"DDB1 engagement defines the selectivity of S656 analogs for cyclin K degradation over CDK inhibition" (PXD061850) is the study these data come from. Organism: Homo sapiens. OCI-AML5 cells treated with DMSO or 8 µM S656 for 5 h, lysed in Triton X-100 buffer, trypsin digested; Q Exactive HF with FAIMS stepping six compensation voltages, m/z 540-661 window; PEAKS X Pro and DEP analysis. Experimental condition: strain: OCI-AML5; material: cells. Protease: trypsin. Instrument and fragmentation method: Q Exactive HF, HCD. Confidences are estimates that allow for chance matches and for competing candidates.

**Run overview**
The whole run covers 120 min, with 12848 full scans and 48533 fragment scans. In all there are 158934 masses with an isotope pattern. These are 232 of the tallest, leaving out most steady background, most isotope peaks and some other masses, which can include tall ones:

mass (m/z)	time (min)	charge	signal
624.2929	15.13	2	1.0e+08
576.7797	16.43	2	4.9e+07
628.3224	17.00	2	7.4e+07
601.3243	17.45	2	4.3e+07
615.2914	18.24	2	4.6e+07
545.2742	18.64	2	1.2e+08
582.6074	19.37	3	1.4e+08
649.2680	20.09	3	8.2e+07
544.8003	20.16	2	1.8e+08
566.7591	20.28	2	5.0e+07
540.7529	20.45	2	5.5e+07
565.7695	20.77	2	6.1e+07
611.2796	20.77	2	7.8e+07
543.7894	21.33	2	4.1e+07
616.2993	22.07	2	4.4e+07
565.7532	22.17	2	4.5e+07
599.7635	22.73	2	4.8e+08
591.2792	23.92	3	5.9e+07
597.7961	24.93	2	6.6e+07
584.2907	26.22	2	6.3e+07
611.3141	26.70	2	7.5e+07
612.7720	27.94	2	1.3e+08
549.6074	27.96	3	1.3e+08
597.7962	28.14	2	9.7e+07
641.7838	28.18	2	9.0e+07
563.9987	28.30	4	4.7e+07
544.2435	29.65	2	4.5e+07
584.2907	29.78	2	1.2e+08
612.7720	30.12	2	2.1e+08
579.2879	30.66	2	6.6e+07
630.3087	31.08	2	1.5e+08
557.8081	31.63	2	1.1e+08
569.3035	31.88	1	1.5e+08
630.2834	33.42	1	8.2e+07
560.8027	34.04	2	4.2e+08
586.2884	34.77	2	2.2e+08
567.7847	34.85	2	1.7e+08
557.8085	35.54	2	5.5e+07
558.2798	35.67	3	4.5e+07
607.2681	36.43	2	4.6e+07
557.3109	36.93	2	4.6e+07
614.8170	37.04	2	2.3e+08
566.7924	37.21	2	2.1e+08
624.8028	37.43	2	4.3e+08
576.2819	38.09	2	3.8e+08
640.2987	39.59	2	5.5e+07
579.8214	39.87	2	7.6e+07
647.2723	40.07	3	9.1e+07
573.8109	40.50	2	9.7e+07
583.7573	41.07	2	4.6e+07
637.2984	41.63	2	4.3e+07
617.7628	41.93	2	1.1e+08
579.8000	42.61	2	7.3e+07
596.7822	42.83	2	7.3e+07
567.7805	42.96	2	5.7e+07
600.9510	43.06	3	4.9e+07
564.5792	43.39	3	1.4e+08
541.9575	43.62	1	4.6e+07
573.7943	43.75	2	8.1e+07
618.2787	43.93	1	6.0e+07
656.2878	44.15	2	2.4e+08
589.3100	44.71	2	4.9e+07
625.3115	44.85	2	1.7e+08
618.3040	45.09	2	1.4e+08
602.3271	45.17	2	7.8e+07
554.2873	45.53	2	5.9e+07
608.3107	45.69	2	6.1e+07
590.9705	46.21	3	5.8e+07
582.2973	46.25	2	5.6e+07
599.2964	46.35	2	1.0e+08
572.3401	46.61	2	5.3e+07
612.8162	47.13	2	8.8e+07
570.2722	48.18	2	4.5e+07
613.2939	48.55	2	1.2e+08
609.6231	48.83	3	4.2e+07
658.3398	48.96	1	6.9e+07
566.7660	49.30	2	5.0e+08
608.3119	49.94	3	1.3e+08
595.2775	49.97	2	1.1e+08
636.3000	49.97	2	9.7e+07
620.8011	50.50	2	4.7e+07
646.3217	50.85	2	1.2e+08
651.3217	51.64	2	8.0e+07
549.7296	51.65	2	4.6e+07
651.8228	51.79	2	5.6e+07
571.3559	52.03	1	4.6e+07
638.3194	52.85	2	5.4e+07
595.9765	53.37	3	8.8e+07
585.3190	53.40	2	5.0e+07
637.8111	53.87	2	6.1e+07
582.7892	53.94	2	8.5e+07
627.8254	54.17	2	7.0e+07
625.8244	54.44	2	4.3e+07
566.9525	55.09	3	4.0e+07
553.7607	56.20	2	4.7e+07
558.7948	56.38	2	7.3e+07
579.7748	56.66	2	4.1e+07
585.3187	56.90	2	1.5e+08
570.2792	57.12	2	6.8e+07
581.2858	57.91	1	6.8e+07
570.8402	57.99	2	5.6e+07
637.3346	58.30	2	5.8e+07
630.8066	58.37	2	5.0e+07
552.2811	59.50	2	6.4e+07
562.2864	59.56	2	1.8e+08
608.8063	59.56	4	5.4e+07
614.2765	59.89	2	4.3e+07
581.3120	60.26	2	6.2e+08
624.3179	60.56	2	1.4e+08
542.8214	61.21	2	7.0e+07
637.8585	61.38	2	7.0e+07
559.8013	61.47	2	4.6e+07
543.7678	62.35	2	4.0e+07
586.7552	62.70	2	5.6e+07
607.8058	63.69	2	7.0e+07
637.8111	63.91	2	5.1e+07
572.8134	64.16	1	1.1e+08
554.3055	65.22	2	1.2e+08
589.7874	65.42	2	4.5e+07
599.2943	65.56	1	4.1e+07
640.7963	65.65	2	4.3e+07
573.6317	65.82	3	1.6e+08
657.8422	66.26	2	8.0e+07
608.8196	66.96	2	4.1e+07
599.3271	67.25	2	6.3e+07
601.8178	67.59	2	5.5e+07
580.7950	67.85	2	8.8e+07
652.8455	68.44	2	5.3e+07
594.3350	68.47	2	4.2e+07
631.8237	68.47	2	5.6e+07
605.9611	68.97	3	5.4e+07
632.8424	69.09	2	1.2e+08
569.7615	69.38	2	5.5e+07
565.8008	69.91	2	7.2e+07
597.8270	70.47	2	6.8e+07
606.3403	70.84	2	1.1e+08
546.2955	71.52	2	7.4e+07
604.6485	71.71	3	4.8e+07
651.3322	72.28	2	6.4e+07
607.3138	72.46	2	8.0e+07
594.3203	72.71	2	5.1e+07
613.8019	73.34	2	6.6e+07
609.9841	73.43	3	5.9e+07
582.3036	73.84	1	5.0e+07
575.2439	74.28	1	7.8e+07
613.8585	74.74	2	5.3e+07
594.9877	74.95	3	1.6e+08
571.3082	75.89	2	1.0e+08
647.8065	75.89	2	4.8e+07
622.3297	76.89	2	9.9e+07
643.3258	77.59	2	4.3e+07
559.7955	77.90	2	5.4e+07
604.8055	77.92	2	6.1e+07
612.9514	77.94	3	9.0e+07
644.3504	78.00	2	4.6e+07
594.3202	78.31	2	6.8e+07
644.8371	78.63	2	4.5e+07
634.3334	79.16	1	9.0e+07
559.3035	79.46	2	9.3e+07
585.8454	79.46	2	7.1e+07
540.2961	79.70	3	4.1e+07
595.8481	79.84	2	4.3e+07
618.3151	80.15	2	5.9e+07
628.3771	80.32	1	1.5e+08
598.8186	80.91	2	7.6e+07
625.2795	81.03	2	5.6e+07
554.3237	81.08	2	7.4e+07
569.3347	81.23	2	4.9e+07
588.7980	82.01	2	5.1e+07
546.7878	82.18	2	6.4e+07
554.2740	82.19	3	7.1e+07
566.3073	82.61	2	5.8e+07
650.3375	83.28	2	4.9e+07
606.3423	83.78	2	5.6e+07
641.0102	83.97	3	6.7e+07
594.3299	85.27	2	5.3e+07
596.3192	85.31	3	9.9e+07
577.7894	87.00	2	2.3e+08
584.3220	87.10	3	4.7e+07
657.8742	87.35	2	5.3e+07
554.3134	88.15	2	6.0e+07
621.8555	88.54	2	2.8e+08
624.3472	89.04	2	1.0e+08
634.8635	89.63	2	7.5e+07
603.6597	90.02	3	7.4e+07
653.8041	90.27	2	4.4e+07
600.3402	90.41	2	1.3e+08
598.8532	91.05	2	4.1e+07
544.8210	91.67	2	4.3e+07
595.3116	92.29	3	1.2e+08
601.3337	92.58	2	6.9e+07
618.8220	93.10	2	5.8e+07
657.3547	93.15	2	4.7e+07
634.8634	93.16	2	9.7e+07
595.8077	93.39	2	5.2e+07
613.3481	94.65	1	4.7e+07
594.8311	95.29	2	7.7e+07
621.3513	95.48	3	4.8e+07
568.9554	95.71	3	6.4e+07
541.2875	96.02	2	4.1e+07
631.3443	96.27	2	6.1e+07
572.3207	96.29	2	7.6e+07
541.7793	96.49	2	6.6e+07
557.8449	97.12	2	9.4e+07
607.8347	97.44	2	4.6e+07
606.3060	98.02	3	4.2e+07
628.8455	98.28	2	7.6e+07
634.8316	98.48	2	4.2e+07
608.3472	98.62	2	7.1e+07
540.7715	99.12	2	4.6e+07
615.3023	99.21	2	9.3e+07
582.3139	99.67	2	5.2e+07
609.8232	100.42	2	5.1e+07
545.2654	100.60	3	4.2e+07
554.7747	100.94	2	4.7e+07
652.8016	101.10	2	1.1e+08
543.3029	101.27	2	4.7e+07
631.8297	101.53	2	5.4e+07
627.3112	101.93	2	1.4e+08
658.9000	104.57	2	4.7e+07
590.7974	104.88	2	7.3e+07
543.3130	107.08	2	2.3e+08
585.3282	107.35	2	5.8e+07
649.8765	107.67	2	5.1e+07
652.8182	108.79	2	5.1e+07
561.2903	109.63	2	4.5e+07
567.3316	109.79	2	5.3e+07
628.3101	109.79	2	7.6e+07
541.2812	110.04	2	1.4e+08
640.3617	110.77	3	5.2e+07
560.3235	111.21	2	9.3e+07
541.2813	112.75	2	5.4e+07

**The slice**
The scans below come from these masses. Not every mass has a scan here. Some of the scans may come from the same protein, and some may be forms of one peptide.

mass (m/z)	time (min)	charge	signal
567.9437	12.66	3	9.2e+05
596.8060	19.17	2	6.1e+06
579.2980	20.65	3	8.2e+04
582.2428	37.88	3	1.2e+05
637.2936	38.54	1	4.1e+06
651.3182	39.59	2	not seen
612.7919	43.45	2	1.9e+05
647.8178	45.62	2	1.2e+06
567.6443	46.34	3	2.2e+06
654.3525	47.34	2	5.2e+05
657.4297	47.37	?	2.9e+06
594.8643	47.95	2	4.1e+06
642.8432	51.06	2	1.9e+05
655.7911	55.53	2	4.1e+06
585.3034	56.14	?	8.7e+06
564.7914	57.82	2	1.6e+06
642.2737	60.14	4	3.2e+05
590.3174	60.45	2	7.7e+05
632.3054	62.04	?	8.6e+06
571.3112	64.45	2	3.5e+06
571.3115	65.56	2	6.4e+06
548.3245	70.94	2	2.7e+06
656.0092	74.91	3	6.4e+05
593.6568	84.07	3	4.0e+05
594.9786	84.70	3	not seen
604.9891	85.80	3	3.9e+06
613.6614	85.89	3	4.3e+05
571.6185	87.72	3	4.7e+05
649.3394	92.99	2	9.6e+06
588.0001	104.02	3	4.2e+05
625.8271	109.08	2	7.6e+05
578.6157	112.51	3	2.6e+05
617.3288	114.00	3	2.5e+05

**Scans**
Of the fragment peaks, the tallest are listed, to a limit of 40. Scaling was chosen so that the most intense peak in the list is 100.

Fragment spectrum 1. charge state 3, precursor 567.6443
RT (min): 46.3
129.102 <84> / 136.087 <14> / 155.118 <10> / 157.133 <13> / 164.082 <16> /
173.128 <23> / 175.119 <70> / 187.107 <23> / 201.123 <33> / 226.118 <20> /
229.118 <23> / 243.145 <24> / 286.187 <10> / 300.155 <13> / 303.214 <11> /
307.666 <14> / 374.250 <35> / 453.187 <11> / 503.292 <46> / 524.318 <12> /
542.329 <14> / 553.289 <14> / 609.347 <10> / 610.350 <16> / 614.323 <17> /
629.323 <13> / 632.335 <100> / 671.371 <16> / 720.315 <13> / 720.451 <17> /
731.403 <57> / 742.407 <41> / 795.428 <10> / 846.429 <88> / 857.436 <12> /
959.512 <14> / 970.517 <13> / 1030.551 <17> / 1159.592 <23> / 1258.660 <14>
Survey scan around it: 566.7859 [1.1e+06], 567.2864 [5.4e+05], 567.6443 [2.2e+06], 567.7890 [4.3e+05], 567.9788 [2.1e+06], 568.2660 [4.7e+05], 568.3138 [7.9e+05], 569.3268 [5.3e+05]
Proposed sequence: LSNKVEAIDVEEAKR (confident)
Peaks accounted for: y1+ = 175.119, y2+ = 303.214, y3+ = 374.250, y4+ = 503.292, y5+ = 632.335, y6+ = 731.403, y7+ = 846.429, y8+ = 959.512, y9+ = 1030.551, y10+ = 1159.592, y11+ = 1258.660, b2+ = 201.123, b5+ = 542.329, b6+ = 671.371, b7+ = 742.407, b9+ = 970.517, y2-NH3+ = 286.187, y4-H2O++ = 243.145, y5-H2O+ = 614.323, y5-H2O++ = 307.666, b5-H2O+ = 524.318, a2+ = 173.128, internal-VE = 229.118, internal-VEA = 300.155

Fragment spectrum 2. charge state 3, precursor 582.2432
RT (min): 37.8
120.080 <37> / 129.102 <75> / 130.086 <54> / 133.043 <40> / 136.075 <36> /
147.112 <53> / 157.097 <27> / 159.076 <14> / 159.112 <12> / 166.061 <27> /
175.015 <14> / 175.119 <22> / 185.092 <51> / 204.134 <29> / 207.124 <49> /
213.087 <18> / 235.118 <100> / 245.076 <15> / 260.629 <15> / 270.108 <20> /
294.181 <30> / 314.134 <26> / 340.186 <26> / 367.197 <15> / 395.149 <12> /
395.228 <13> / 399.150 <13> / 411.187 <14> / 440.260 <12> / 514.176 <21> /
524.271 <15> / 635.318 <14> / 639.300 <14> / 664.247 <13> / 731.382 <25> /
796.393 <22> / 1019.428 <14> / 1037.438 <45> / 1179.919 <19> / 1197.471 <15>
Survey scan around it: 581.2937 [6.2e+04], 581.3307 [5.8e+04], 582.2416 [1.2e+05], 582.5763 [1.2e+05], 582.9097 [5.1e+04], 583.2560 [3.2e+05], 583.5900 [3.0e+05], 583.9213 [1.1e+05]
Proposed sequence: (+26.02)-TGEPHC(+57.02)PGDEDETFK (probable)
Peaks accounted for: y1+ = 147.112, y2+ = 294.181, y3+ = 395.228, y4+ = 524.271, y5+ = 639.300, y9+ = 1037.438, y10+ = 1197.471, b2+ = 185.092, b3+ = 314.134, b4+ = 411.187, y1-H2O+ = 129.102, y1-NH3+ = 130.086, y9-H2O+ = 1019.428, a2+ = 157.097, internal-PGD = 270.108, internal-PHC(+57.02) = 395.149, internal-PGDE = 399.150, internal-PGDED = 514.176, internal-PHC(+57.02)PGD = 664.247, immonium F = 120.080, immonium C(cam) = 133.043

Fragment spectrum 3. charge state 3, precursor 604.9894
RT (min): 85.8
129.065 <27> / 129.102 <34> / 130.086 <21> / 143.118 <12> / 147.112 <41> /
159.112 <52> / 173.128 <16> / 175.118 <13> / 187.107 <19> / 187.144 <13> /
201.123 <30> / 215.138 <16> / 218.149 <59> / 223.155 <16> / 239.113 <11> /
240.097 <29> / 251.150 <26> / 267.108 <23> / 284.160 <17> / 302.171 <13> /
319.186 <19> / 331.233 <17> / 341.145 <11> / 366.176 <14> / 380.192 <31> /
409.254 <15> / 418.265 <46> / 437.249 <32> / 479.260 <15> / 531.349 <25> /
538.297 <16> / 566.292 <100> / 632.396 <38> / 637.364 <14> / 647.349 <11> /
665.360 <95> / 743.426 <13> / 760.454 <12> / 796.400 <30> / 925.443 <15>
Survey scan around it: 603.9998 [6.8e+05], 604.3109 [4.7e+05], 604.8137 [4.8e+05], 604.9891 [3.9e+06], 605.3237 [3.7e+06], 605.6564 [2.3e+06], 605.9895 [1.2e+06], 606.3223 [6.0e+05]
Proposed sequence: SVLHEVMEQQTLSIAK (confident)
Peaks accounted for: y1+ = 147.112, y2+ = 218.149, y3+ = 331.233, y4+ = 418.265, y5+ = 531.349, y6+ = 632.396, y7+ = 760.454, b2+ = 187.107, b4+ = 437.249, b5+ = 566.292, b6+ = 665.360, b7+ = 796.400, b8+ = 925.443, y1-H2O+ = 129.102, y1-NH3+ = 130.086, y2-NH3+ = 201.123, y7-NH3+ = 743.426, b6-H2O+ = 647.349, a2+ = 159.112, a4+ = 409.254, a5+ = 538.297, a6+ = 637.364, internal-TL-CO = 187.144, internal-TL = 215.138, internal-LH-CO = 223.155, internal-HE-CO = 239.113, internal-LH = 251.150, internal-HE = 267.108, internal-TLS-H2O = 284.160, internal-TLS = 302.171, internal-HEV = 366.176, internal-LHE = 380.192, internal-VLHE = 479.260

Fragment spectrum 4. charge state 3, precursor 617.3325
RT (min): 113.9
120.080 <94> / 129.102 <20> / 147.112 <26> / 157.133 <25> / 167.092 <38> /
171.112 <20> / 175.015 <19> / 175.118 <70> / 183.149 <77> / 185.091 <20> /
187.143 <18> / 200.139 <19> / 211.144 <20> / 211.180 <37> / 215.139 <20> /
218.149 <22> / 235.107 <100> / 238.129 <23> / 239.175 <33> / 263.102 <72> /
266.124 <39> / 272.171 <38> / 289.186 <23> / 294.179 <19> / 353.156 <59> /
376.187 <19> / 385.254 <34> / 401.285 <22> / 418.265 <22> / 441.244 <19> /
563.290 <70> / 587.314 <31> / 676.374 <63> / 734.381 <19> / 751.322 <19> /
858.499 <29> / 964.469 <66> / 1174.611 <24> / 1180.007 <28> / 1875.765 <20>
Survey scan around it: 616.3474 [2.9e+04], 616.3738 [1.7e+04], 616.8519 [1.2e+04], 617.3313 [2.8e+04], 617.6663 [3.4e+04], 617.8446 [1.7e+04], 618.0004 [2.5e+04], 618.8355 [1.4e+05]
Proposed sequence: (+57.02)-HASPILPITEFSDIPR (possible); else H(+57.02)ASPILPITEFSDIPR (unlikely)
Peaks accounted for under the best match: y1+ = 175.118, y2+ = 272.171, y3+ = 385.254, y5+ = 587.314, y6+ = 734.381, y8+ = 964.469, y10+ = 1174.611, b2+ = 266.124, b3+ = 353.156, b5+ = 563.290, b6+ = 676.374, a1+ = 167.092, a2+ = 238.129, internal-PI-CO = 183.149, internal-SP = 185.091, internal-IT-CO = 187.143, internal-PI = 211.144, internal-IT = 215.139, internal-FS = 235.107, immonium F = 120.080

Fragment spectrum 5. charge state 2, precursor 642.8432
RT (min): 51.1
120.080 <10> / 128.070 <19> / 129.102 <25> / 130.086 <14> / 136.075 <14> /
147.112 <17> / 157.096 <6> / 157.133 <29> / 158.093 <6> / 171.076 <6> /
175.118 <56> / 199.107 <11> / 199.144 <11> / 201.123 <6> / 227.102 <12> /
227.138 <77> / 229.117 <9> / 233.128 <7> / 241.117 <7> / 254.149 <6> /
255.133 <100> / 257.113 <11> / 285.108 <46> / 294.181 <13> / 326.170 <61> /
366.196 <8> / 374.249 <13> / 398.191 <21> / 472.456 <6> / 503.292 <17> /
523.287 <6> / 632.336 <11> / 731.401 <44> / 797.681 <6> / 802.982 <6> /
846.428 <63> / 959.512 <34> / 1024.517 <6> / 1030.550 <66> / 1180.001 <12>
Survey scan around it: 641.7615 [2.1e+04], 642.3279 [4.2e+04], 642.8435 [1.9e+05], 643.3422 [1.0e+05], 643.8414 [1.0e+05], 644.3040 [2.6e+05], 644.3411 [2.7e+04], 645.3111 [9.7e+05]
Compared with scan 1, the neutral mass is about 416.24 Da lighter. Shared peaks include scan 1's y1+, y3+, y4+, y5+, y6+, y7+, y8+ and y9+. Shifted by that mass: scan 1's b6+ to 255.133 (b2+ here), b7+ to 326.170 (b3+ here).
Proposed sequence: (+26.02)-VEAIDVEEAKR (probable)
Peaks accounted for: y1+ = 175.118, y3+ = 374.249, y4+ = 503.292, y5+ = 632.336, y6+ = 731.401, y7+ = 846.428, y8+ = 959.512, y9+ = 1030.550, b2+ = 255.133, b3+ = 326.170, y1-NH3+ = 158.093, a2+ = 227.138, internal-ID-CO = 201.123, internal-ID = 229.117

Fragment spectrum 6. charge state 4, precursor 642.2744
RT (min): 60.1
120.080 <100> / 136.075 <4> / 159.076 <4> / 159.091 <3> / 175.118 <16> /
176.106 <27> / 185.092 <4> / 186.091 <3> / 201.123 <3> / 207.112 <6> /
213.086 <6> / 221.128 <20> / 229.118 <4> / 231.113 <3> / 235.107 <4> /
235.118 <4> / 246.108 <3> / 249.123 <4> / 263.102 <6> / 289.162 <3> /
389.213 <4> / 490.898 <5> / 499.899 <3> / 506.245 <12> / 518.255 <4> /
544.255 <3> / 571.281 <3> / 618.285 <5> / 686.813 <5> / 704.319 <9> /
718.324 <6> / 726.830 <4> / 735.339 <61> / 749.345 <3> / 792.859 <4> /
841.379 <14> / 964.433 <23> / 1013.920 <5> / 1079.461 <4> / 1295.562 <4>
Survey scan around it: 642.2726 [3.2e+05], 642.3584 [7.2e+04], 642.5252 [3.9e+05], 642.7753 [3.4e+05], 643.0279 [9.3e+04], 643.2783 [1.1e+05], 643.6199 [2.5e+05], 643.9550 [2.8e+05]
Proposed sequence: FTGSFDDDPDPHRDPYGEEVDR (confident)
Peaks accounted for: y1+ = 175.118, y3+ = 389.213, y4+ = 518.255, y6+ = 704.319, y8+ = 964.433, y9+ = 1079.461, y10++ = 618.285, y11++ = 686.813, y12++ = 735.339, y13++ = 792.859, y14++ = 841.379, y17++ = 1013.920, b2+ = 249.123, y12-NH3++ = 726.830, b2-H2O+ = 231.113, a2+ = 221.128, internal-TG = 159.076, internal-DP-CO = 185.092, internal-EV-CO = 201.123, internal-SF-CO = 207.112, internal-DP = 213.086, internal-EV = 229.118, internal-SF = 235.107, internal-PH = 235.118, internal-TGS = 246.108, internal-FD = 263.102, internal-DPHR = 506.245, internal-PDPHRD = 718.324, immonium F = 120.080, immonium Y = 136.075

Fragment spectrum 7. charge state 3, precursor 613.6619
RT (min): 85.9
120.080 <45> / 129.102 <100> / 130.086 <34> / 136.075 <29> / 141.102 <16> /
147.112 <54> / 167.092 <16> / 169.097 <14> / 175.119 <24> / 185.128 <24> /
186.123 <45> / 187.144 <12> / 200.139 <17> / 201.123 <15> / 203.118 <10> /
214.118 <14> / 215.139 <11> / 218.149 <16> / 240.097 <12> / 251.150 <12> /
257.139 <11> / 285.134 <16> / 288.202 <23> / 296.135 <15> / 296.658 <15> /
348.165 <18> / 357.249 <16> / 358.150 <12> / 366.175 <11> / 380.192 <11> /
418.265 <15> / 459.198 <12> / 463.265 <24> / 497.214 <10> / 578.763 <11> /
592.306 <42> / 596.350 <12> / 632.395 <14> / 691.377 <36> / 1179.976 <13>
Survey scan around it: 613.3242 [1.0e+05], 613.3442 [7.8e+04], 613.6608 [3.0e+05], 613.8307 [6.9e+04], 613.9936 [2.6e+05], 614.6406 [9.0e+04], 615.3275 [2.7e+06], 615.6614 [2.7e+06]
Proposed sequence: (+26.02)-SVLHEVMEQQTLSIAK (possible)
Peaks accounted for: y1+ = 147.112, y2+ = 218.149, y4+ = 418.265, y6+ = 632.395, b4+ = 463.265, b5+ = 592.306, b5++ = 296.658, b6+ = 691.377, y1-H2O+ = 129.102, y1-NH3+ = 130.086, y2-H2O+ = 200.139, y2-NH3+ = 201.123, a2+ = 185.128, internal-HEV-H2O = 348.165, internal-HEV = 366.175, internal-LHE = 380.192, internal-HEVM = 497.214

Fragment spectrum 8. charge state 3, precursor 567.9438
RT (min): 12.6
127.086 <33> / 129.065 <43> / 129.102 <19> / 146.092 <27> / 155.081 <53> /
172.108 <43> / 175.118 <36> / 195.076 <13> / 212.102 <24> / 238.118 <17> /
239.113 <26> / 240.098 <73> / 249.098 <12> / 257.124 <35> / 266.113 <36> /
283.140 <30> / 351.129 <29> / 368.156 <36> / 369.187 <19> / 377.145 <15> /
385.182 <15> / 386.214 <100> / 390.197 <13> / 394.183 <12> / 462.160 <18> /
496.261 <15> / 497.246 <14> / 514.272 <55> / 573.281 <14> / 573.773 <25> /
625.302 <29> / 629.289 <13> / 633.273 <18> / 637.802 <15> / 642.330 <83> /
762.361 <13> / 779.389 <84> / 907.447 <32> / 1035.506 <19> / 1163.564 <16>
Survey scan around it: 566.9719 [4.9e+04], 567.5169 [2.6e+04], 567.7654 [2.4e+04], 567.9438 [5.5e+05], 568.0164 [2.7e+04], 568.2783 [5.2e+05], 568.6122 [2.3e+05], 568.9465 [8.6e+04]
Proposed sequence: unassigned

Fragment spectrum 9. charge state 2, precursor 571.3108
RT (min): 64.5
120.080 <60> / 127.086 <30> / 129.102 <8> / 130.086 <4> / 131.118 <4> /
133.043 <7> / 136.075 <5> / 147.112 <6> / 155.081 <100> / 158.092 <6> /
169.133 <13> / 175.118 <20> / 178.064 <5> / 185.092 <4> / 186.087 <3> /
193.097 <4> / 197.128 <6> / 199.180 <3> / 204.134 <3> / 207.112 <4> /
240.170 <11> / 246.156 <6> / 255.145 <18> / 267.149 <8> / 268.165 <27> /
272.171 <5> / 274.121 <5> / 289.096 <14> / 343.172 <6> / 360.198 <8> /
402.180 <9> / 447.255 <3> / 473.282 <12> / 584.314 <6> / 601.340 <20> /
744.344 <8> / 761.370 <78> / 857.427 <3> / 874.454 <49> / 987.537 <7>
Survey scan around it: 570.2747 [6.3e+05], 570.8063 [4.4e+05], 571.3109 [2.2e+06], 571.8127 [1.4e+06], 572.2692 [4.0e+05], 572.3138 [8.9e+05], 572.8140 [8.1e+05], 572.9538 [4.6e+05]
Proposed sequence: (+26.02)-AGIIC(+57.02)QLNAR (probable)
Peaks accounted for: y1+ = 175.118, y2+ = 246.156, y3+ = 360.198, y4+ = 473.282, y5+ = 601.340, y6+ = 761.370, y7+ = 874.454, y8+ = 987.537, b2+ = 155.081, b3+ = 268.165, y1-NH3+ = 158.092, y3-NH3+ = 343.172, y5-NH3+ = 584.314, y6-NH3+ = 744.344, y7-NH3+ = 857.427, a2+ = 127.086, a3+ = 240.170, internal-NA = 186.087, internal-IC(+57.02) = 274.121, internal-C(+57.02)Q = 289.096, internal-IC(+57.02)Q = 402.180, immonium C(cam) = 133.043

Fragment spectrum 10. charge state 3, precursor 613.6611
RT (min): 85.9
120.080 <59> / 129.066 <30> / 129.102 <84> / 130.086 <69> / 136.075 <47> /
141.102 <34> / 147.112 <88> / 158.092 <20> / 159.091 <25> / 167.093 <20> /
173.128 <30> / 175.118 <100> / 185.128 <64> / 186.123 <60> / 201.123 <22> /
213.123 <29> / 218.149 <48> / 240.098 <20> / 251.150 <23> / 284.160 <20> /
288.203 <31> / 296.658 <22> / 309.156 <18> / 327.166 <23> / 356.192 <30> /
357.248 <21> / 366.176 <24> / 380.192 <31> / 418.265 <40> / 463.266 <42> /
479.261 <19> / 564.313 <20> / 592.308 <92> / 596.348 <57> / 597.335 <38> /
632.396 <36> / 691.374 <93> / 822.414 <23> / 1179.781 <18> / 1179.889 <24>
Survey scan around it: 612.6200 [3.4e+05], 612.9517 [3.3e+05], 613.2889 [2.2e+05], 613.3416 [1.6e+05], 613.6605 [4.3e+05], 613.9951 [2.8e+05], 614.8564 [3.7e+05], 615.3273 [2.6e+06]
Compared with scan 3, this peptide measures about 26.02 Da heavier. Recurring here: that scan's y1+, y2+, y4+ and y6+. Shifted by that mass: that scan's b2+ to 213.123, b4+ to 463.266, b5+ to 592.308, b6+ to 691.374, b7+ to 822.414.
Proposed sequence: (+26.02)-SVLHEVMEQQTLSIAK (probable)
Peaks accounted for: y1+ = 147.112, y2+ = 218.149, y4+ = 418.265, y6+ = 632.396, b2+ = 213.123, b4+ = 463.266, b5+ = 592.308, b5++ = 296.658, b6+ = 691.374, b7+ = 822.414, y1-H2O+ = 129.102, y1-NH3+ = 130.086, y2-NH3+ = 201.123, a2+ = 185.128, a5+ = 564.313, internal-LH = 251.150, internal-HEV = 366.176, internal-LHE = 380.192, internal-VLHE = 479.261

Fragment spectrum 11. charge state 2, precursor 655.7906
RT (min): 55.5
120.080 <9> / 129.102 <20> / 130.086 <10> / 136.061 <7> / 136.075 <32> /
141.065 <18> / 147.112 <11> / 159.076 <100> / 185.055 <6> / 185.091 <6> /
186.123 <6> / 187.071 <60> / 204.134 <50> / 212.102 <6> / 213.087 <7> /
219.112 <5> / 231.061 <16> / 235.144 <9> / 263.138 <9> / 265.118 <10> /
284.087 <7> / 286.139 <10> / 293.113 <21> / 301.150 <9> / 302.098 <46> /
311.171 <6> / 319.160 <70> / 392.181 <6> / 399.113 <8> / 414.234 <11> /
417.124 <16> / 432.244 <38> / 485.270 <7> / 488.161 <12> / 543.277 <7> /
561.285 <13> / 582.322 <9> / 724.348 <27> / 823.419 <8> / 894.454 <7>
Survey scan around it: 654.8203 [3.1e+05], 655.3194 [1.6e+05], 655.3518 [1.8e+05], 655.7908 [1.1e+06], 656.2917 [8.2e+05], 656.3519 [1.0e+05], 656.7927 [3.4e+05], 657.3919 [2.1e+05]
Proposed sequence: DADDAVYELDGK (confident)
Peaks accounted for: y1+ = 147.112, y2+ = 204.134, y3+ = 319.160, y4+ = 432.244, y5+ = 561.285, y6+ = 724.348, y7+ = 823.419, y8+ = 894.454, b2+ = 187.071, b3+ = 302.098, b4+ = 417.124, b5+ = 488.161, y1-H2O+ = 129.102, y1-NH3+ = 130.086, y2-H2O+ = 186.123, y3-H2O+ = 301.150, y4-H2O+ = 414.234, y5-H2O+ = 543.277, b3-H2O+ = 284.087, b4-H2O+ = 399.113, a2+ = 159.076, internal-DD = 231.061, internal-VY-CO = 235.144, internal-VY = 263.138, internal-YE-CO = 265.118, internal-DAV = 286.139, internal-YE = 293.113, internal-VYE = 392.181, immonium Y = 136.075

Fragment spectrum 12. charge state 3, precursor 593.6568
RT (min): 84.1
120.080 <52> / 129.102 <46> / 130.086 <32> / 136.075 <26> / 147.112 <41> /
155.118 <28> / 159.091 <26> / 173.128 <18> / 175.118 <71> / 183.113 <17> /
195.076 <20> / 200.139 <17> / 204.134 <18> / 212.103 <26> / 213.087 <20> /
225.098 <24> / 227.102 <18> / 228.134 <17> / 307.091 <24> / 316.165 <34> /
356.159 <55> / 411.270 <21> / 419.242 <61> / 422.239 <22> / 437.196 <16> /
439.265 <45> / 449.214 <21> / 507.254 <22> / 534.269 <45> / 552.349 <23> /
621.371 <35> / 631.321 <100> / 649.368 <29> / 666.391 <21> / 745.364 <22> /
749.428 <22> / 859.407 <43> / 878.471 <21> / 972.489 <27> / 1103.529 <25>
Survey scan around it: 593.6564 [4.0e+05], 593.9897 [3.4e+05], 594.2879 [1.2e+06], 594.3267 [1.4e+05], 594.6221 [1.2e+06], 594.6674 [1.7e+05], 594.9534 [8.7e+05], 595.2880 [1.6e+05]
Proposed sequence: (+26.02)-KGQVINLDQLHSSWK (possible)
Peaks accounted for: y1+ = 147.112, y4+ = 507.254, b1+ = 155.118, b4+ = 439.265, b5+ = 552.349, b6+ = 666.391, y1-H2O+ = 129.102, y1-NH3+ = 130.086, y2-NH3+ = 316.165, b4-NH3+ = 422.239, b6-NH3+ = 649.368, a4+ = 411.270, immonium W = 159.091

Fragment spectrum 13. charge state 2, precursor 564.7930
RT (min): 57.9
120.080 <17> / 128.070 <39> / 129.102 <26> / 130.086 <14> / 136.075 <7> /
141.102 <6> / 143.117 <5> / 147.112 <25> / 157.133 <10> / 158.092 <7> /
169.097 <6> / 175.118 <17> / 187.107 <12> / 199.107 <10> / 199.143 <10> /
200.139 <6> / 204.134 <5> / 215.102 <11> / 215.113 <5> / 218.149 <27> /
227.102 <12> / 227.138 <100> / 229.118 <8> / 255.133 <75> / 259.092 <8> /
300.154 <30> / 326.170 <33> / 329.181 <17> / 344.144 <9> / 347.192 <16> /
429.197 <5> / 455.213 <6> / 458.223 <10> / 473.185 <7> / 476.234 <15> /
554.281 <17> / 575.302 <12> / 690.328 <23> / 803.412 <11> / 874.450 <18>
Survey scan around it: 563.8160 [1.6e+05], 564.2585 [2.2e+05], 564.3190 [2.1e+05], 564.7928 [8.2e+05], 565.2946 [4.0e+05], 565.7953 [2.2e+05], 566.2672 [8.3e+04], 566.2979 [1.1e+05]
Against scan 5, this peptide measures about 156.10 Da lighter. The peaks in common include that scan's b2+ and b3+. Shifted by that mass: scan 5's y3+ to 218.149 (y2+ here), y4+ to 347.192 (y3+ here), y5+ to 476.234 (y4+ here), y6+ to 575.302 (y5+ here), y7+ to 690.328 (y6+ here).
Proposed sequence: (+26.02)-VEAIDVEEAK (probable)
Peaks accounted for: y1+ = 147.112, y2+ = 218.149, y3+ = 347.192, y4+ = 476.234, y5+ = 575.302, y6+ = 690.328, y7+ = 803.412, y8+ = 874.450, b2+ = 255.133, b3+ = 326.170, b5+ = 554.281, y1-H2O+ = 129.102, y1-NH3+ = 130.086, y2-H2O+ = 200.139, y3-H2O+ = 329.181, y4-H2O+ = 458.223, a2+ = 227.138, internal-DV-CO = 187.107, internal-DV = 215.102, internal-ID = 229.118, internal-EE = 259.092, internal-AID = 300.154, internal-DVE = 344.144, internal-EAID = 429.197, internal-DVEE = 473.185

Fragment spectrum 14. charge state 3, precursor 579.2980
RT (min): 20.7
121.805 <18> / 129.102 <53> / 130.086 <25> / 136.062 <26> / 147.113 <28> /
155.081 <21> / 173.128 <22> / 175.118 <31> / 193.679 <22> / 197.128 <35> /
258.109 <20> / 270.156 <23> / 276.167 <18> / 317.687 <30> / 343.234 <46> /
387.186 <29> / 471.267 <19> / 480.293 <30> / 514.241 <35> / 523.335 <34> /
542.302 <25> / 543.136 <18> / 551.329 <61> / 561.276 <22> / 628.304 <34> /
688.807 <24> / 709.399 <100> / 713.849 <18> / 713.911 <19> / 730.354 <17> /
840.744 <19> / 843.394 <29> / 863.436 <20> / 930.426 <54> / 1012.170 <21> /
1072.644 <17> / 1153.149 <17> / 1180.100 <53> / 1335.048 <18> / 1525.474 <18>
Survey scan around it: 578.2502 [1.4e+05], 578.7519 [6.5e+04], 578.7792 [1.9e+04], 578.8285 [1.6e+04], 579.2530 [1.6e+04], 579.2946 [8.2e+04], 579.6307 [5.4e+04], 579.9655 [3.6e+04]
Proposed sequence: (+26.02)-SRPLATGPSSQSHQEK (probable)
Peaks accounted for: y1+ = 147.113, y5+ = 628.304, y7+ = 843.394, y8+ = 930.426, y9++ = 514.241, b2+ = 270.156, b4+ = 480.293, b5+ = 551.329, b5++ = 276.167, b7+ = 709.399, y1-H2O+ = 129.102, y1-NH3+ = 130.086, y3-NH3+ = 387.186, b6-H2O++ = 317.687, a5+ = 523.335, internal-GP = 155.081, internal-QE = 258.109

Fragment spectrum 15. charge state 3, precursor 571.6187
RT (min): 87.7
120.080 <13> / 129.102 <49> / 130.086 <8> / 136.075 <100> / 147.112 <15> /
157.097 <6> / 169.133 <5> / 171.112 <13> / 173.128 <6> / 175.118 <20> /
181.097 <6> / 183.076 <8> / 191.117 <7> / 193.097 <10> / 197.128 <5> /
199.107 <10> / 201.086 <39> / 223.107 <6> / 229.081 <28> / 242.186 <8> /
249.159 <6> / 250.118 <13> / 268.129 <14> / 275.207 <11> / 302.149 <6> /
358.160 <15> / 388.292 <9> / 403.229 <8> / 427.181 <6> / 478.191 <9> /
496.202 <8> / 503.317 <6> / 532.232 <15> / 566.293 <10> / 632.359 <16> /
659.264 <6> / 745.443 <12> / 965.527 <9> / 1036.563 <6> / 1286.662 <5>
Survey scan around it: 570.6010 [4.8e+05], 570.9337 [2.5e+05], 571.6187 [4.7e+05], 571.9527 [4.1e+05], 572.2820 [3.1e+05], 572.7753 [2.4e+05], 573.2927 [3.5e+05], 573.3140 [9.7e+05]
Proposed sequence: (+26.02)-SDPTSYAGYIEDLKK (probable)
Peaks accounted for: y1+ = 147.112, y2+ = 275.207, y3+ = 388.292, y4+ = 503.317, y5+ = 632.359, y6+ = 745.443, y8+ = 965.527, y9+ = 1036.563, y11+ = 1286.662, b2+ = 229.081, b4+ = 427.181, y1-H2O+ = 129.102, y1-NH3+ = 130.086, b5-H2O+ = 496.202, b6-H2O+ = 659.264, a2+ = 201.086, internal-PT-CO = 171.112, internal-PT-H2O = 181.097, internal-PT = 199.107, internal-LK = 242.186, internal-IED = 358.160, immonium Y = 136.075

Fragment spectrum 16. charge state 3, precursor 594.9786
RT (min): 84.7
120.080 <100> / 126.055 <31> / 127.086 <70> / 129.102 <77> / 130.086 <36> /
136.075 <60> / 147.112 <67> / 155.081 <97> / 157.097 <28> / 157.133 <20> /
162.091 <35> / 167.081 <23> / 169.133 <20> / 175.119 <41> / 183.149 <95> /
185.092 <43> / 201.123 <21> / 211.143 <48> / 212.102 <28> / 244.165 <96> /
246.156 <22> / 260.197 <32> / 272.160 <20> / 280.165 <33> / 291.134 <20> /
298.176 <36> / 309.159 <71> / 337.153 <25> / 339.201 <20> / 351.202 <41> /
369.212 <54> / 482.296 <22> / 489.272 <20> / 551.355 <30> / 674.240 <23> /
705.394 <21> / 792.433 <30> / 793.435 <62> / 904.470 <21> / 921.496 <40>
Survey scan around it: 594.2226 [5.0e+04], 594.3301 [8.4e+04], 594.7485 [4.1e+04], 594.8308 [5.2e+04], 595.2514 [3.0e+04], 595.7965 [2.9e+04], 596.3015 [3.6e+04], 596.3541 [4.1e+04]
Proposed sequence: (+26.02)-LASALAPSIYEHEDIK (possible)
Peaks accounted for: y1+ = 147.112, y2+ = 260.197, b2+ = 211.143, b3+ = 298.176, b4+ = 369.212, b5+ = 482.296, y1-H2O+ = 129.102, y1-NH3+ = 130.086, b3-H2O+ = 280.165, b4-H2O+ = 351.202, a2+ = 183.149, internal-SAL = 272.160, immonium Y = 136.075

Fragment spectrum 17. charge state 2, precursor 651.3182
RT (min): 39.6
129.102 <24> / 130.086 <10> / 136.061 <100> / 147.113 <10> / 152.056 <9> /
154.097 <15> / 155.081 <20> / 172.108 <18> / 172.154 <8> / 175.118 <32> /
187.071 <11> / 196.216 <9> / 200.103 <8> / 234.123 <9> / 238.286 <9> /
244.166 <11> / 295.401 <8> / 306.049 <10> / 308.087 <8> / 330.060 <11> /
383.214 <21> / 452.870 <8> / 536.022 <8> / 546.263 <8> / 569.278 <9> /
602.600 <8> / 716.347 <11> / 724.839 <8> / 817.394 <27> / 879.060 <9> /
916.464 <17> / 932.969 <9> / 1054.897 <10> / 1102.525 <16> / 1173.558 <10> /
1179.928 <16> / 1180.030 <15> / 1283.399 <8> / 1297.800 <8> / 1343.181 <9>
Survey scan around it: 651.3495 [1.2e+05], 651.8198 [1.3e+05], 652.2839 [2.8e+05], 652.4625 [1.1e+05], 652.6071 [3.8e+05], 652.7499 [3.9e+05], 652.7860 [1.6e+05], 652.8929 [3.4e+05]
Proposed sequence: QAGEVTFADAHR (confident)
Peaks accounted for: y1+ = 175.118, y3+ = 383.214, y5+ = 569.278, y6+ = 716.347, y7+ = 817.394, y8+ = 916.464, y10+ = 1102.525, y11+ = 1173.558, b2+ = 200.103, a2+ = 172.108

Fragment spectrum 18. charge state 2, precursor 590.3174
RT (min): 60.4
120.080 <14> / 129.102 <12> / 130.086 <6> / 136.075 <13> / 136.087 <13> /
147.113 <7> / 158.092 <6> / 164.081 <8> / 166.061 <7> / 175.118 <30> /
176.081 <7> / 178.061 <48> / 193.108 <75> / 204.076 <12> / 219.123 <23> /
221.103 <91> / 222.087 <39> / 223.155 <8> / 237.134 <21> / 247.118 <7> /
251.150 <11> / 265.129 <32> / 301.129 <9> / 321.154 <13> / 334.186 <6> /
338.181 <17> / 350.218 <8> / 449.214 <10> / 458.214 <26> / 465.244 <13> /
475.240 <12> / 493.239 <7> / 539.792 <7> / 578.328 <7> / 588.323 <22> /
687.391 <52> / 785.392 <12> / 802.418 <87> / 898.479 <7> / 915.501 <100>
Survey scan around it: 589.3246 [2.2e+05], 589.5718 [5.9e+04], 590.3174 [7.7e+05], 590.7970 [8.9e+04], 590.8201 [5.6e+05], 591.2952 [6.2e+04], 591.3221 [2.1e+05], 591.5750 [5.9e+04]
Proposed sequence: (+26.02)-THIDVIHYR (likely)
Peaks accounted for: y1+ = 175.118, y2+ = 338.181, y3+ = 475.240, y4+ = 588.323, y5+ = 687.391, y6+ = 802.418, y7+ = 915.501, b2+ = 265.129, b4+ = 493.239, y1-NH3+ = 158.092, y2-NH3+ = 321.154, y3-NH3+ = 458.214, y6-NH3+ = 785.392, y7-NH3+ = 898.479, b2-H2O+ = 247.118, a2+ = 237.134, a3+ = 350.218, a4+ = 465.244, internal-HI-CO = 223.155, internal-HI = 251.150, internal-HY = 301.129, immonium Y = 136.075

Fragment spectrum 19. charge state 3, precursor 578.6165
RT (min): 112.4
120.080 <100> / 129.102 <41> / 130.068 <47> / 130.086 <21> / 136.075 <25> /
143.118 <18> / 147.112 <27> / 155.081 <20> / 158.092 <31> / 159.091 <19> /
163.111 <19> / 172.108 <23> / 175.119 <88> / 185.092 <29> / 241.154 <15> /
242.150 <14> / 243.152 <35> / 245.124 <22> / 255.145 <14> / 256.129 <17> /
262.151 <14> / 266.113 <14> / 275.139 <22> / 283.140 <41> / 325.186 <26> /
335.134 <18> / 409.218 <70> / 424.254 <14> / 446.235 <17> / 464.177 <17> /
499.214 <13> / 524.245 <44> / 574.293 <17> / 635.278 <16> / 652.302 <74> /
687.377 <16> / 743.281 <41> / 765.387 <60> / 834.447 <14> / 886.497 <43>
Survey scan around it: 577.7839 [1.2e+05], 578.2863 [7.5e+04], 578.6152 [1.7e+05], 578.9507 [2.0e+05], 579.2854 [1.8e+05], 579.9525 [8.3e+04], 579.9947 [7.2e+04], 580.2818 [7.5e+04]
Proposed sequence: (+26.02)-QQSEEDLLLQDFSR (probable)
Peaks accounted for: y1+ = 175.119, y2+ = 262.151, y3+ = 409.218, y4+ = 524.245, y5+ = 652.302, y6+ = 765.387, b1+ = 155.081, b2+ = 283.140, b4+ = 499.214, b6+ = 743.281, y1-NH3+ = 158.092, y2-NH3+ = 245.124, y5-NH3+ = 635.278, b2-NH3+ = 266.113, a2+ = 255.145, internal-LQ = 242.150, immonium F = 120.080

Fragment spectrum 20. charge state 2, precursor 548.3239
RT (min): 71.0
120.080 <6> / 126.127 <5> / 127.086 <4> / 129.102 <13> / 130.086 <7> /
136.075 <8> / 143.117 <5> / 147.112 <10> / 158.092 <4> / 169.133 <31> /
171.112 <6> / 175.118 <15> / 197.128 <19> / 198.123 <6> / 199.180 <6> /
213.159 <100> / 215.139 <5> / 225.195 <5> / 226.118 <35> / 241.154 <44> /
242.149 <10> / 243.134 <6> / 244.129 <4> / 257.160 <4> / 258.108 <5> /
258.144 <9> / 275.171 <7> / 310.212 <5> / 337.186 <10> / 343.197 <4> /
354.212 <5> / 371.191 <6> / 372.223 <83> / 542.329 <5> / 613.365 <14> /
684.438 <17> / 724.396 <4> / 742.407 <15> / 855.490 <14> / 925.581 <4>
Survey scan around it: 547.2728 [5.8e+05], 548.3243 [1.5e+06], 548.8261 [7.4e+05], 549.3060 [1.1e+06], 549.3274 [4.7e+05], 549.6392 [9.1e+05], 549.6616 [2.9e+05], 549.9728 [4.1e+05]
Proposed sequence: (+26.02)-TLIEAGLPQK (likely)
Peaks accounted for: y1+ = 147.112, y2+ = 275.171, y3+ = 372.223, y5+ = 542.329, y6+ = 613.365, y7+ = 742.407, y8+ = 855.490, b2+ = 241.154, y1-H2O+ = 129.102, y1-NH3+ = 130.086, y2-H2O+ = 257.160, y2-NH3+ = 258.144, y3-H2O+ = 354.212, y7-H2O+ = 724.396, a2+ = 213.159, internal-GL-CO = 143.117, internal-GL = 171.112, internal-PQ-CO = 198.123, internal-IE-CO = 215.139, internal-PQ = 226.118, internal-AGL = 242.149, internal-IE = 243.134, internal-EAG = 258.108, internal-IEAG = 371.191

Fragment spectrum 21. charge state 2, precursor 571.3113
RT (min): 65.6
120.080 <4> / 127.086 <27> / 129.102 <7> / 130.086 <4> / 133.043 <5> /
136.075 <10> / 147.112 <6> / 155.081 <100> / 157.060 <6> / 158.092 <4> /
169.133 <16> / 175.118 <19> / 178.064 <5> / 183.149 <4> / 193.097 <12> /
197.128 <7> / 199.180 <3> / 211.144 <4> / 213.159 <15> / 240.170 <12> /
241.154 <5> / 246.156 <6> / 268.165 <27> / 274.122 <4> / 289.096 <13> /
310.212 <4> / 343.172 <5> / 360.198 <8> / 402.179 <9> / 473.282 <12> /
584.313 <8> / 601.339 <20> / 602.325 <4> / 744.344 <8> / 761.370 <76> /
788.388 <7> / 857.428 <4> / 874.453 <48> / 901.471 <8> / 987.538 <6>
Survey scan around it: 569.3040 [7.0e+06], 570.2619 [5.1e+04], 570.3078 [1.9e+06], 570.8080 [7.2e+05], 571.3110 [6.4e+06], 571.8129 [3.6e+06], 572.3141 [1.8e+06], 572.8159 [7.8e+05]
The same precursor as scan 9. Recurring here: that scan's y1+, y2+, y3+, y4+, y5+, y6+, y7+ and y8+.
Proposed sequence: (+26.02)-AGIIC(+57.02)QLNAR (probable)
Peaks accounted for: y1+ = 175.118, y2+ = 246.156, y3+ = 360.198, y4+ = 473.282, y5+ = 601.339, y6+ = 761.370, y7+ = 874.453, y8+ = 987.538, b2+ = 155.081, b3+ = 268.165, y1-NH3+ = 158.092, y3-NH3+ = 343.172, y5-NH3+ = 584.313, y6-NH3+ = 744.344, y7-NH3+ = 857.428, a2+ = 127.086, a3+ = 240.170, internal-IC(+57.02) = 274.122, internal-C(+57.02)Q = 289.096, internal-IC(+57.02)Q = 402.179, immonium C(cam) = 133.043

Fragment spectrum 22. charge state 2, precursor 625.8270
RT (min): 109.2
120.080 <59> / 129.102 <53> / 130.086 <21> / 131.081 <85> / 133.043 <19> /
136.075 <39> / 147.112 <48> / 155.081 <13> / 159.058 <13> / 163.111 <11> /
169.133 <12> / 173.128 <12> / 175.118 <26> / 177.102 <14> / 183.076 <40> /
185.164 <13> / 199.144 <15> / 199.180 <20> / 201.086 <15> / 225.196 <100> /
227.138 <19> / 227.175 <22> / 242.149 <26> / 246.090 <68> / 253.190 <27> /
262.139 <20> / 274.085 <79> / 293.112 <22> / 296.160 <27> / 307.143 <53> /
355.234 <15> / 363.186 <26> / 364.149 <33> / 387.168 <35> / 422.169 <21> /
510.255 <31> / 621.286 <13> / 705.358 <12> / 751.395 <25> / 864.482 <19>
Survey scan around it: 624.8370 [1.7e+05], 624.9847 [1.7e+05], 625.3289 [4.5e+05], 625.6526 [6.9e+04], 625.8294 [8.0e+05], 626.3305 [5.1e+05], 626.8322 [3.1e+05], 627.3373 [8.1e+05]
Proposed sequence: (+26.02)-SC(+57.02)LLLQFTDK (probable)
Peaks accounted for: y1+ = 147.112, y2+ = 262.139, y3+ = 363.186, y4+ = 510.255, y6+ = 751.395, y7+ = 864.482, b2+ = 274.085, b3+ = 387.168, y1-H2O+ = 129.102, y1-NH3+ = 130.086, y5-NH3+ = 621.286, a2+ = 246.090, internal-LLQ = 355.234, internal-FTD = 364.149, immonium F = 120.080, immonium C(cam) = 133.043

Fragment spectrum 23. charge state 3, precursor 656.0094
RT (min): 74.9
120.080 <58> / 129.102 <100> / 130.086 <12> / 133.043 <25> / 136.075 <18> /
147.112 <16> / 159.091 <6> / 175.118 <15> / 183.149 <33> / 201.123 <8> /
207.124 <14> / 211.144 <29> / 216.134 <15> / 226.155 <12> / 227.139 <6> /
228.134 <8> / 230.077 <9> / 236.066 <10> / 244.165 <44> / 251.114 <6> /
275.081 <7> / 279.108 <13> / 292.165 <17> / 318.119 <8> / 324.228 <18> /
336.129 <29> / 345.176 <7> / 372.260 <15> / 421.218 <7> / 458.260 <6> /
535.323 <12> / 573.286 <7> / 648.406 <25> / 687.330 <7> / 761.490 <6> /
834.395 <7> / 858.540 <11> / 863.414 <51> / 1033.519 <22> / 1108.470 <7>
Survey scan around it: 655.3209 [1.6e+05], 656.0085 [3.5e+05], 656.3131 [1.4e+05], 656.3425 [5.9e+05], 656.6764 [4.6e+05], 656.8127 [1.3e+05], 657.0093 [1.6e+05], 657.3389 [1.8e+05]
Proposed sequence: SKELDNFC(+57.02)NPIIYKPK (confident)
Peaks accounted for: y1+ = 147.112, y2+ = 244.165, y3+ = 372.260, y4+ = 535.323, y5+ = 648.406, y6+ = 761.490, y7+ = 858.540, b2+ = 216.134, b3+ = 345.176, b4+ = 458.260, b5+ = 573.286, b6+ = 687.330, b7+ = 834.395, b9+ = 1108.470, y1-H2O+ = 129.102, y1-NH3+ = 130.086, y2-H2O+ = 226.155, y2-NH3+ = 227.139, internal-PII = 324.228, immonium F = 120.080, immonium C(cam) = 133.043, immonium Y = 136.075

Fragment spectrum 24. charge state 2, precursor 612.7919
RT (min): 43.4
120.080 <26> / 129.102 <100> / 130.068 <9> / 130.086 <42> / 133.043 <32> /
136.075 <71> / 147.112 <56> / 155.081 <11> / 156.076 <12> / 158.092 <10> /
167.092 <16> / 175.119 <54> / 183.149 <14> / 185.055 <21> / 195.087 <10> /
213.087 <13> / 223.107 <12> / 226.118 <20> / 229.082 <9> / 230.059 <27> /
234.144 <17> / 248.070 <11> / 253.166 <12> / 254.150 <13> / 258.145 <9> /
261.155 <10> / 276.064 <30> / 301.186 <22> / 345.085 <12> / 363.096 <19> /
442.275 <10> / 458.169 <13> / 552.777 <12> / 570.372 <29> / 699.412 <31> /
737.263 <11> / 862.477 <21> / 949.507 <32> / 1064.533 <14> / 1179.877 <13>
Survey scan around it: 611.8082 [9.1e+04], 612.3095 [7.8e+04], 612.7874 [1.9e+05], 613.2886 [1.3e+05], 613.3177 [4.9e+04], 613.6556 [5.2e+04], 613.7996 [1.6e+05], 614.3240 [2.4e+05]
Proposed sequence: C(+57.02)DSYEIRPGK (probable)
Peaks accounted for: y1+ = 147.112, y3+ = 301.186, y5+ = 570.372, y6+ = 699.412, y7+ = 862.477, y8+ = 949.507, y9+ = 1064.533, b2+ = 276.064, b3+ = 363.096, y1-H2O+ = 129.102, y1-NH3+ = 130.086, b3-H2O+ = 345.085, a1+ = 133.043, a2+ = 248.070, internal-PG = 155.081, immonium Y = 136.075

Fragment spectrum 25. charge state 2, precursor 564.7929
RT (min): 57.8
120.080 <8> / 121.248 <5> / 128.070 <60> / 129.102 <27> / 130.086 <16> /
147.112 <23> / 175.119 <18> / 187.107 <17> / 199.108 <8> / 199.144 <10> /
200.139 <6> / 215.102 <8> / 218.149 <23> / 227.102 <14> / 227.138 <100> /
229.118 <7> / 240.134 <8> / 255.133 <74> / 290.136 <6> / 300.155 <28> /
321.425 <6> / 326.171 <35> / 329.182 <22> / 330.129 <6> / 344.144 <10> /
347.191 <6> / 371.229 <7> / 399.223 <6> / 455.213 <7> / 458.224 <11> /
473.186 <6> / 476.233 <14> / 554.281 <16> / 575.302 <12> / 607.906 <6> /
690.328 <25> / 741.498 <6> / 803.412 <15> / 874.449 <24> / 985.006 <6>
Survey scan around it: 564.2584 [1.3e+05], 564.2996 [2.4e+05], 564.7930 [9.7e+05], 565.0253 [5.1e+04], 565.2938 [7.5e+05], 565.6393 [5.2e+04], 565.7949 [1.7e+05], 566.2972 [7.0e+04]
The same precursor as scan 13 and at about the same time. The peaks in common include that scan's y1+, y2+, y3+, y4+, y5+, y6+, y7+ and y8+.
Proposed sequence: (+26.02)-VEAIDVEEAK (probable)
Peaks accounted for: y1+ = 147.112, y2+ = 218.149, y3+ = 347.191, y4+ = 476.233, y5+ = 575.302, y6+ = 690.328, y7+ = 803.412, y8+ = 874.449, b2+ = 255.133, b3+ = 326.171, b5+ = 554.281, y1-H2O+ = 129.102, y1-NH3+ = 130.086, y2-H2O+ = 200.139, y3-H2O+ = 329.182, y4-H2O+ = 458.224, a2+ = 227.138, internal-DV-CO = 187.107, internal-DV = 215.102, internal-ID = 229.118, internal-AID = 300.155, internal-EEA = 330.129, internal-DVE = 344.144, internal-AIDV = 399.223, internal-DVEE = 473.186

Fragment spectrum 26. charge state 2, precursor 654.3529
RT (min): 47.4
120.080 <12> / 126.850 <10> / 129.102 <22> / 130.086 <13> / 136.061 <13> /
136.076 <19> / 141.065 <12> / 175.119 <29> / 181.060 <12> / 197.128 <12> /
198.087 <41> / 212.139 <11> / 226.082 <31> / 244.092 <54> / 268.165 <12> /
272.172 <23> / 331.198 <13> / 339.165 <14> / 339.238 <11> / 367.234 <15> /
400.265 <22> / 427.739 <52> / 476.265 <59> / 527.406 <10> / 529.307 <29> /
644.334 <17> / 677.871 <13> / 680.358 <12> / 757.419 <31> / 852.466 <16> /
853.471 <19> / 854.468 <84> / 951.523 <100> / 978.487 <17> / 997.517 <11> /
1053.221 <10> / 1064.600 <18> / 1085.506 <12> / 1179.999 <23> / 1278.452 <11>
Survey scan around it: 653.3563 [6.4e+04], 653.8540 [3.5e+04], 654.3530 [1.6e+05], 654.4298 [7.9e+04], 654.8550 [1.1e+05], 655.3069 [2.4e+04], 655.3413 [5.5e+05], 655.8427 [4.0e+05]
Proposed sequence: QDLPPLDEKPR (confident)
Peaks accounted for: y1+ = 175.119, y2+ = 272.172, y3+ = 400.265, y4+ = 529.307, y5+ = 644.334, y6+ = 757.419, y7+ = 854.468, y7++ = 427.739, y8+ = 951.523, y8++ = 476.265, y9+ = 1064.600, b2+ = 244.092, b2-H2O+ = 226.082, b3-H2O+ = 339.165, internal-PPLDEK = 680.358

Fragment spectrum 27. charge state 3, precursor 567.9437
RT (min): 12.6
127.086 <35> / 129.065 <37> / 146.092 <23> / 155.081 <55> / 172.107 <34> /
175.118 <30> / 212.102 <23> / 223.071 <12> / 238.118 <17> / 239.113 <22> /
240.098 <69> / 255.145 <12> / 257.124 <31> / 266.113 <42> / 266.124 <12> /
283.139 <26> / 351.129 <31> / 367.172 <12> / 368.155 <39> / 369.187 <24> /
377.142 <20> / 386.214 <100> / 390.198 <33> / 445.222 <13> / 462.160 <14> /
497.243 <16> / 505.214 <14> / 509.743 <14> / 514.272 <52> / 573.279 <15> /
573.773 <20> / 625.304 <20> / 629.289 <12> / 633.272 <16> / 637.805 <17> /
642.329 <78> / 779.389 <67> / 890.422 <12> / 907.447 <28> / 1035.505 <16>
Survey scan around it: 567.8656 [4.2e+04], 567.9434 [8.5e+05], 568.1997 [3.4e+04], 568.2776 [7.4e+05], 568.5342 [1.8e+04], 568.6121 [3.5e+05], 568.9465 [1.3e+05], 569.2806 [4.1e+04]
Proposed sequence: no confident match

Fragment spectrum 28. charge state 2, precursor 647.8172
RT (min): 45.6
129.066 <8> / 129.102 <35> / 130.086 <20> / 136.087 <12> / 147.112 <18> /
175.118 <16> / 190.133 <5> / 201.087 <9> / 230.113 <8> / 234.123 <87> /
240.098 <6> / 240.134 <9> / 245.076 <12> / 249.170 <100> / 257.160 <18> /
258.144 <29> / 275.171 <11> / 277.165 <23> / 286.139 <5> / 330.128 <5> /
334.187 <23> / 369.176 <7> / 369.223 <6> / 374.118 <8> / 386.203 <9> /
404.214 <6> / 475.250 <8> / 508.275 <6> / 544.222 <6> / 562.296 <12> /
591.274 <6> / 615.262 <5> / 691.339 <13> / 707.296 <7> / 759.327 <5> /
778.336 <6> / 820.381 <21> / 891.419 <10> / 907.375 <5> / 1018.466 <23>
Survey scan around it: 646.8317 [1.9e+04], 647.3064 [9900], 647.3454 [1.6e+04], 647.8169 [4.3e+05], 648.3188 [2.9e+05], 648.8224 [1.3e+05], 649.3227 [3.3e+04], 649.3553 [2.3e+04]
Proposed sequence: (+26.02)-LHGLDEEAEQK (likely)
Peaks accounted for: y1+ = 147.112, y2+ = 275.171, y3+ = 404.214, y4+ = 475.250, y9+ = 1018.466, b2+ = 277.165, b3+ = 334.187, b5+ = 562.296, b6+ = 691.339, b7+ = 820.381, b8+ = 891.419, y1-H2O+ = 129.102, y1-NH3+ = 130.086, y2-H2O+ = 257.160, y2-NH3+ = 258.144, y3-H2O+ = 386.203, a2+ = 249.170, internal-EA = 201.087, internal-DE = 245.076, internal-GLD = 286.139, internal-EEA = 330.128, internal-DEE = 374.118

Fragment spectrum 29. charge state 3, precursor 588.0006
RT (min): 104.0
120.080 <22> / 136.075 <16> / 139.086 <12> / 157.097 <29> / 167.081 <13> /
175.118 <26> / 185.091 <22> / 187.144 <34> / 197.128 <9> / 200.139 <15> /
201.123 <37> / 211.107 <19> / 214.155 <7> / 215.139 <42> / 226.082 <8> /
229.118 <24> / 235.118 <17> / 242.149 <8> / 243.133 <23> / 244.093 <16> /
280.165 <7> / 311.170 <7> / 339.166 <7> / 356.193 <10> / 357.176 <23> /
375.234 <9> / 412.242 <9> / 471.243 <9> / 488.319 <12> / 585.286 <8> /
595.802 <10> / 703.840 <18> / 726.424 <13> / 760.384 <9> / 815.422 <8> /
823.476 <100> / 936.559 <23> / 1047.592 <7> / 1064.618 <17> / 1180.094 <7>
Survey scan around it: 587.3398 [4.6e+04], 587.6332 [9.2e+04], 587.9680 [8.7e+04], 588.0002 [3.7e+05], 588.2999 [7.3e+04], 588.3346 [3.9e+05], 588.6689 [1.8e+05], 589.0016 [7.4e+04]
Proposed sequence: (+26.02)-TTIENIQLPHTLLSR (probable)
Peaks accounted for: y1+ = 175.118, y3+ = 375.234, y4+ = 488.319, y6+ = 726.424, y7+ = 823.476, y7++ = 412.242, y8+ = 936.559, y9+ = 1064.618, b2+ = 229.118, b4+ = 471.243, b5+ = 585.286, y9-NH3+ = 1047.592, b2-H2O+ = 211.107, a2+ = 201.123, internal-TI-CO = 187.144, internal-TI-H2O = 197.128, internal-IQ-CO = 214.155, internal-TI = 215.139, internal-EN-H2O = 226.082, internal-PH = 235.118, internal-IQ = 242.149, internal-IE = 243.133, internal-EN = 244.093, internal-IEN-H2O = 339.166, internal-NIQ = 356.193, internal-IEN = 357.176

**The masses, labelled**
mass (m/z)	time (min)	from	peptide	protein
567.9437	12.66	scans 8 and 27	unknown	-
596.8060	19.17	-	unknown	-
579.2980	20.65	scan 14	(+26.02)-SRPLATGPSSQSHQEK	UIMC1
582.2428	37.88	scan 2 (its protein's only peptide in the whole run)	(+26.02)-TGEPHC(+57.02)PGDEDETFK	CPD (rests on one peptide)
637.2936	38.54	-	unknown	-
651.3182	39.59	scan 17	QAGEVTFADAHR	SRSF5
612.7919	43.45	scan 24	C(+57.02)DSYEIRPGK	HNRNPR
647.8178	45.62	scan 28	(+26.02)-LHGLDEEAEQK (uncertain)	MCM4, if the peptide is right
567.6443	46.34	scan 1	LSNKVEAIDVEEAKR	MCM4
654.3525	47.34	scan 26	QDLPPLDEKPR	HSPA4L
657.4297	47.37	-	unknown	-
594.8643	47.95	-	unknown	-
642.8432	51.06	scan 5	(+26.02)-VEAIDVEEAKR	MCM4
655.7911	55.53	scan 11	DADDAVYELDGK	SRSF5
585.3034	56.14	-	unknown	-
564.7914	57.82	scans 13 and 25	(+26.02)-VEAIDVEEAK	MCM4
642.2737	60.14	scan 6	FTGSFDDDPDPHRDPYGEEVDR	SEC16A
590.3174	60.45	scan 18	(+26.02)-THIDVIHYR (uncertain)	MCM4, if the peptide is right
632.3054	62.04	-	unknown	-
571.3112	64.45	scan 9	(+26.02)-AGIIC(+57.02)QLNAR	MCM4
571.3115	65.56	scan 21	(+26.02)-AGIIC(+57.02)QLNAR	MCM4
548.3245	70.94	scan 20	(+26.02)-TLIEAGLPQK (uncertain)	HNRNPR, if the peptide is right
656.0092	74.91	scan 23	SKELDNFC(+57.02)NPIIYKPK	HSPA4L
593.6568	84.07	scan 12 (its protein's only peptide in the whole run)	(+26.02)-KGQVINLDQLHSSWK (only a guess)	FAM91A1, if the peptide is right (rests on one peptide)
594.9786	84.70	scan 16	(+26.02)-LASALAPSIYEHEDIK (only a guess)	MCM4, if the peptide is right
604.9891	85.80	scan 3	SVLHEVMEQQTLSIAK	MCM4
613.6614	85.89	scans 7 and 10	(+26.02)-SVLHEVMEQQTLSIAK	MCM4
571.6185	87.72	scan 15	(+26.02)-SDPTSYAGYIEDLKK	ATP1B3
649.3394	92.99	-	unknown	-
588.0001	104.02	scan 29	(+26.02)-TTIENIQLPHTLLSR	MCM4
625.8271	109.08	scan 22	(+26.02)-SC(+57.02)LLLQFTDK	RAB2A (or a close relative)
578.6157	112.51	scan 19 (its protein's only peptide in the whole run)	(+26.02)-QQSEEDLLLQDFSR	SSR3 (rests on one peptide)
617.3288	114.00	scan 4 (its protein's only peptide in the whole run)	(+57.02)-HASPILPITEFSDIPR (uncertain)	TMPO, if the peptide is right (rests on one peptide)

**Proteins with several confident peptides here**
- Scans 1, 3, 5, 9, 10, 13, 21, 25 and 29: 6 peptides of DNA replication licensing factor MCM4 (MCM4, P33991). These scans cover residues 585-610, 629-643 and 749-763 of its 863 residues. Scans 7, 16, 18 and 28 may belong here too.
- Scans 11 and 17: 2 peptides of Serine/arginine-rich splicing factor 5 (SRSF5, Q13243). These scans cover residues 49-60 and 130-141 of its 272 residues.
- Scans 23 and 26: 2 peptides of Heat shock 70 kDa protein 4L (HSPA4L, O95757). These scans cover residues 186-196 and 775-790 of its 839 residues.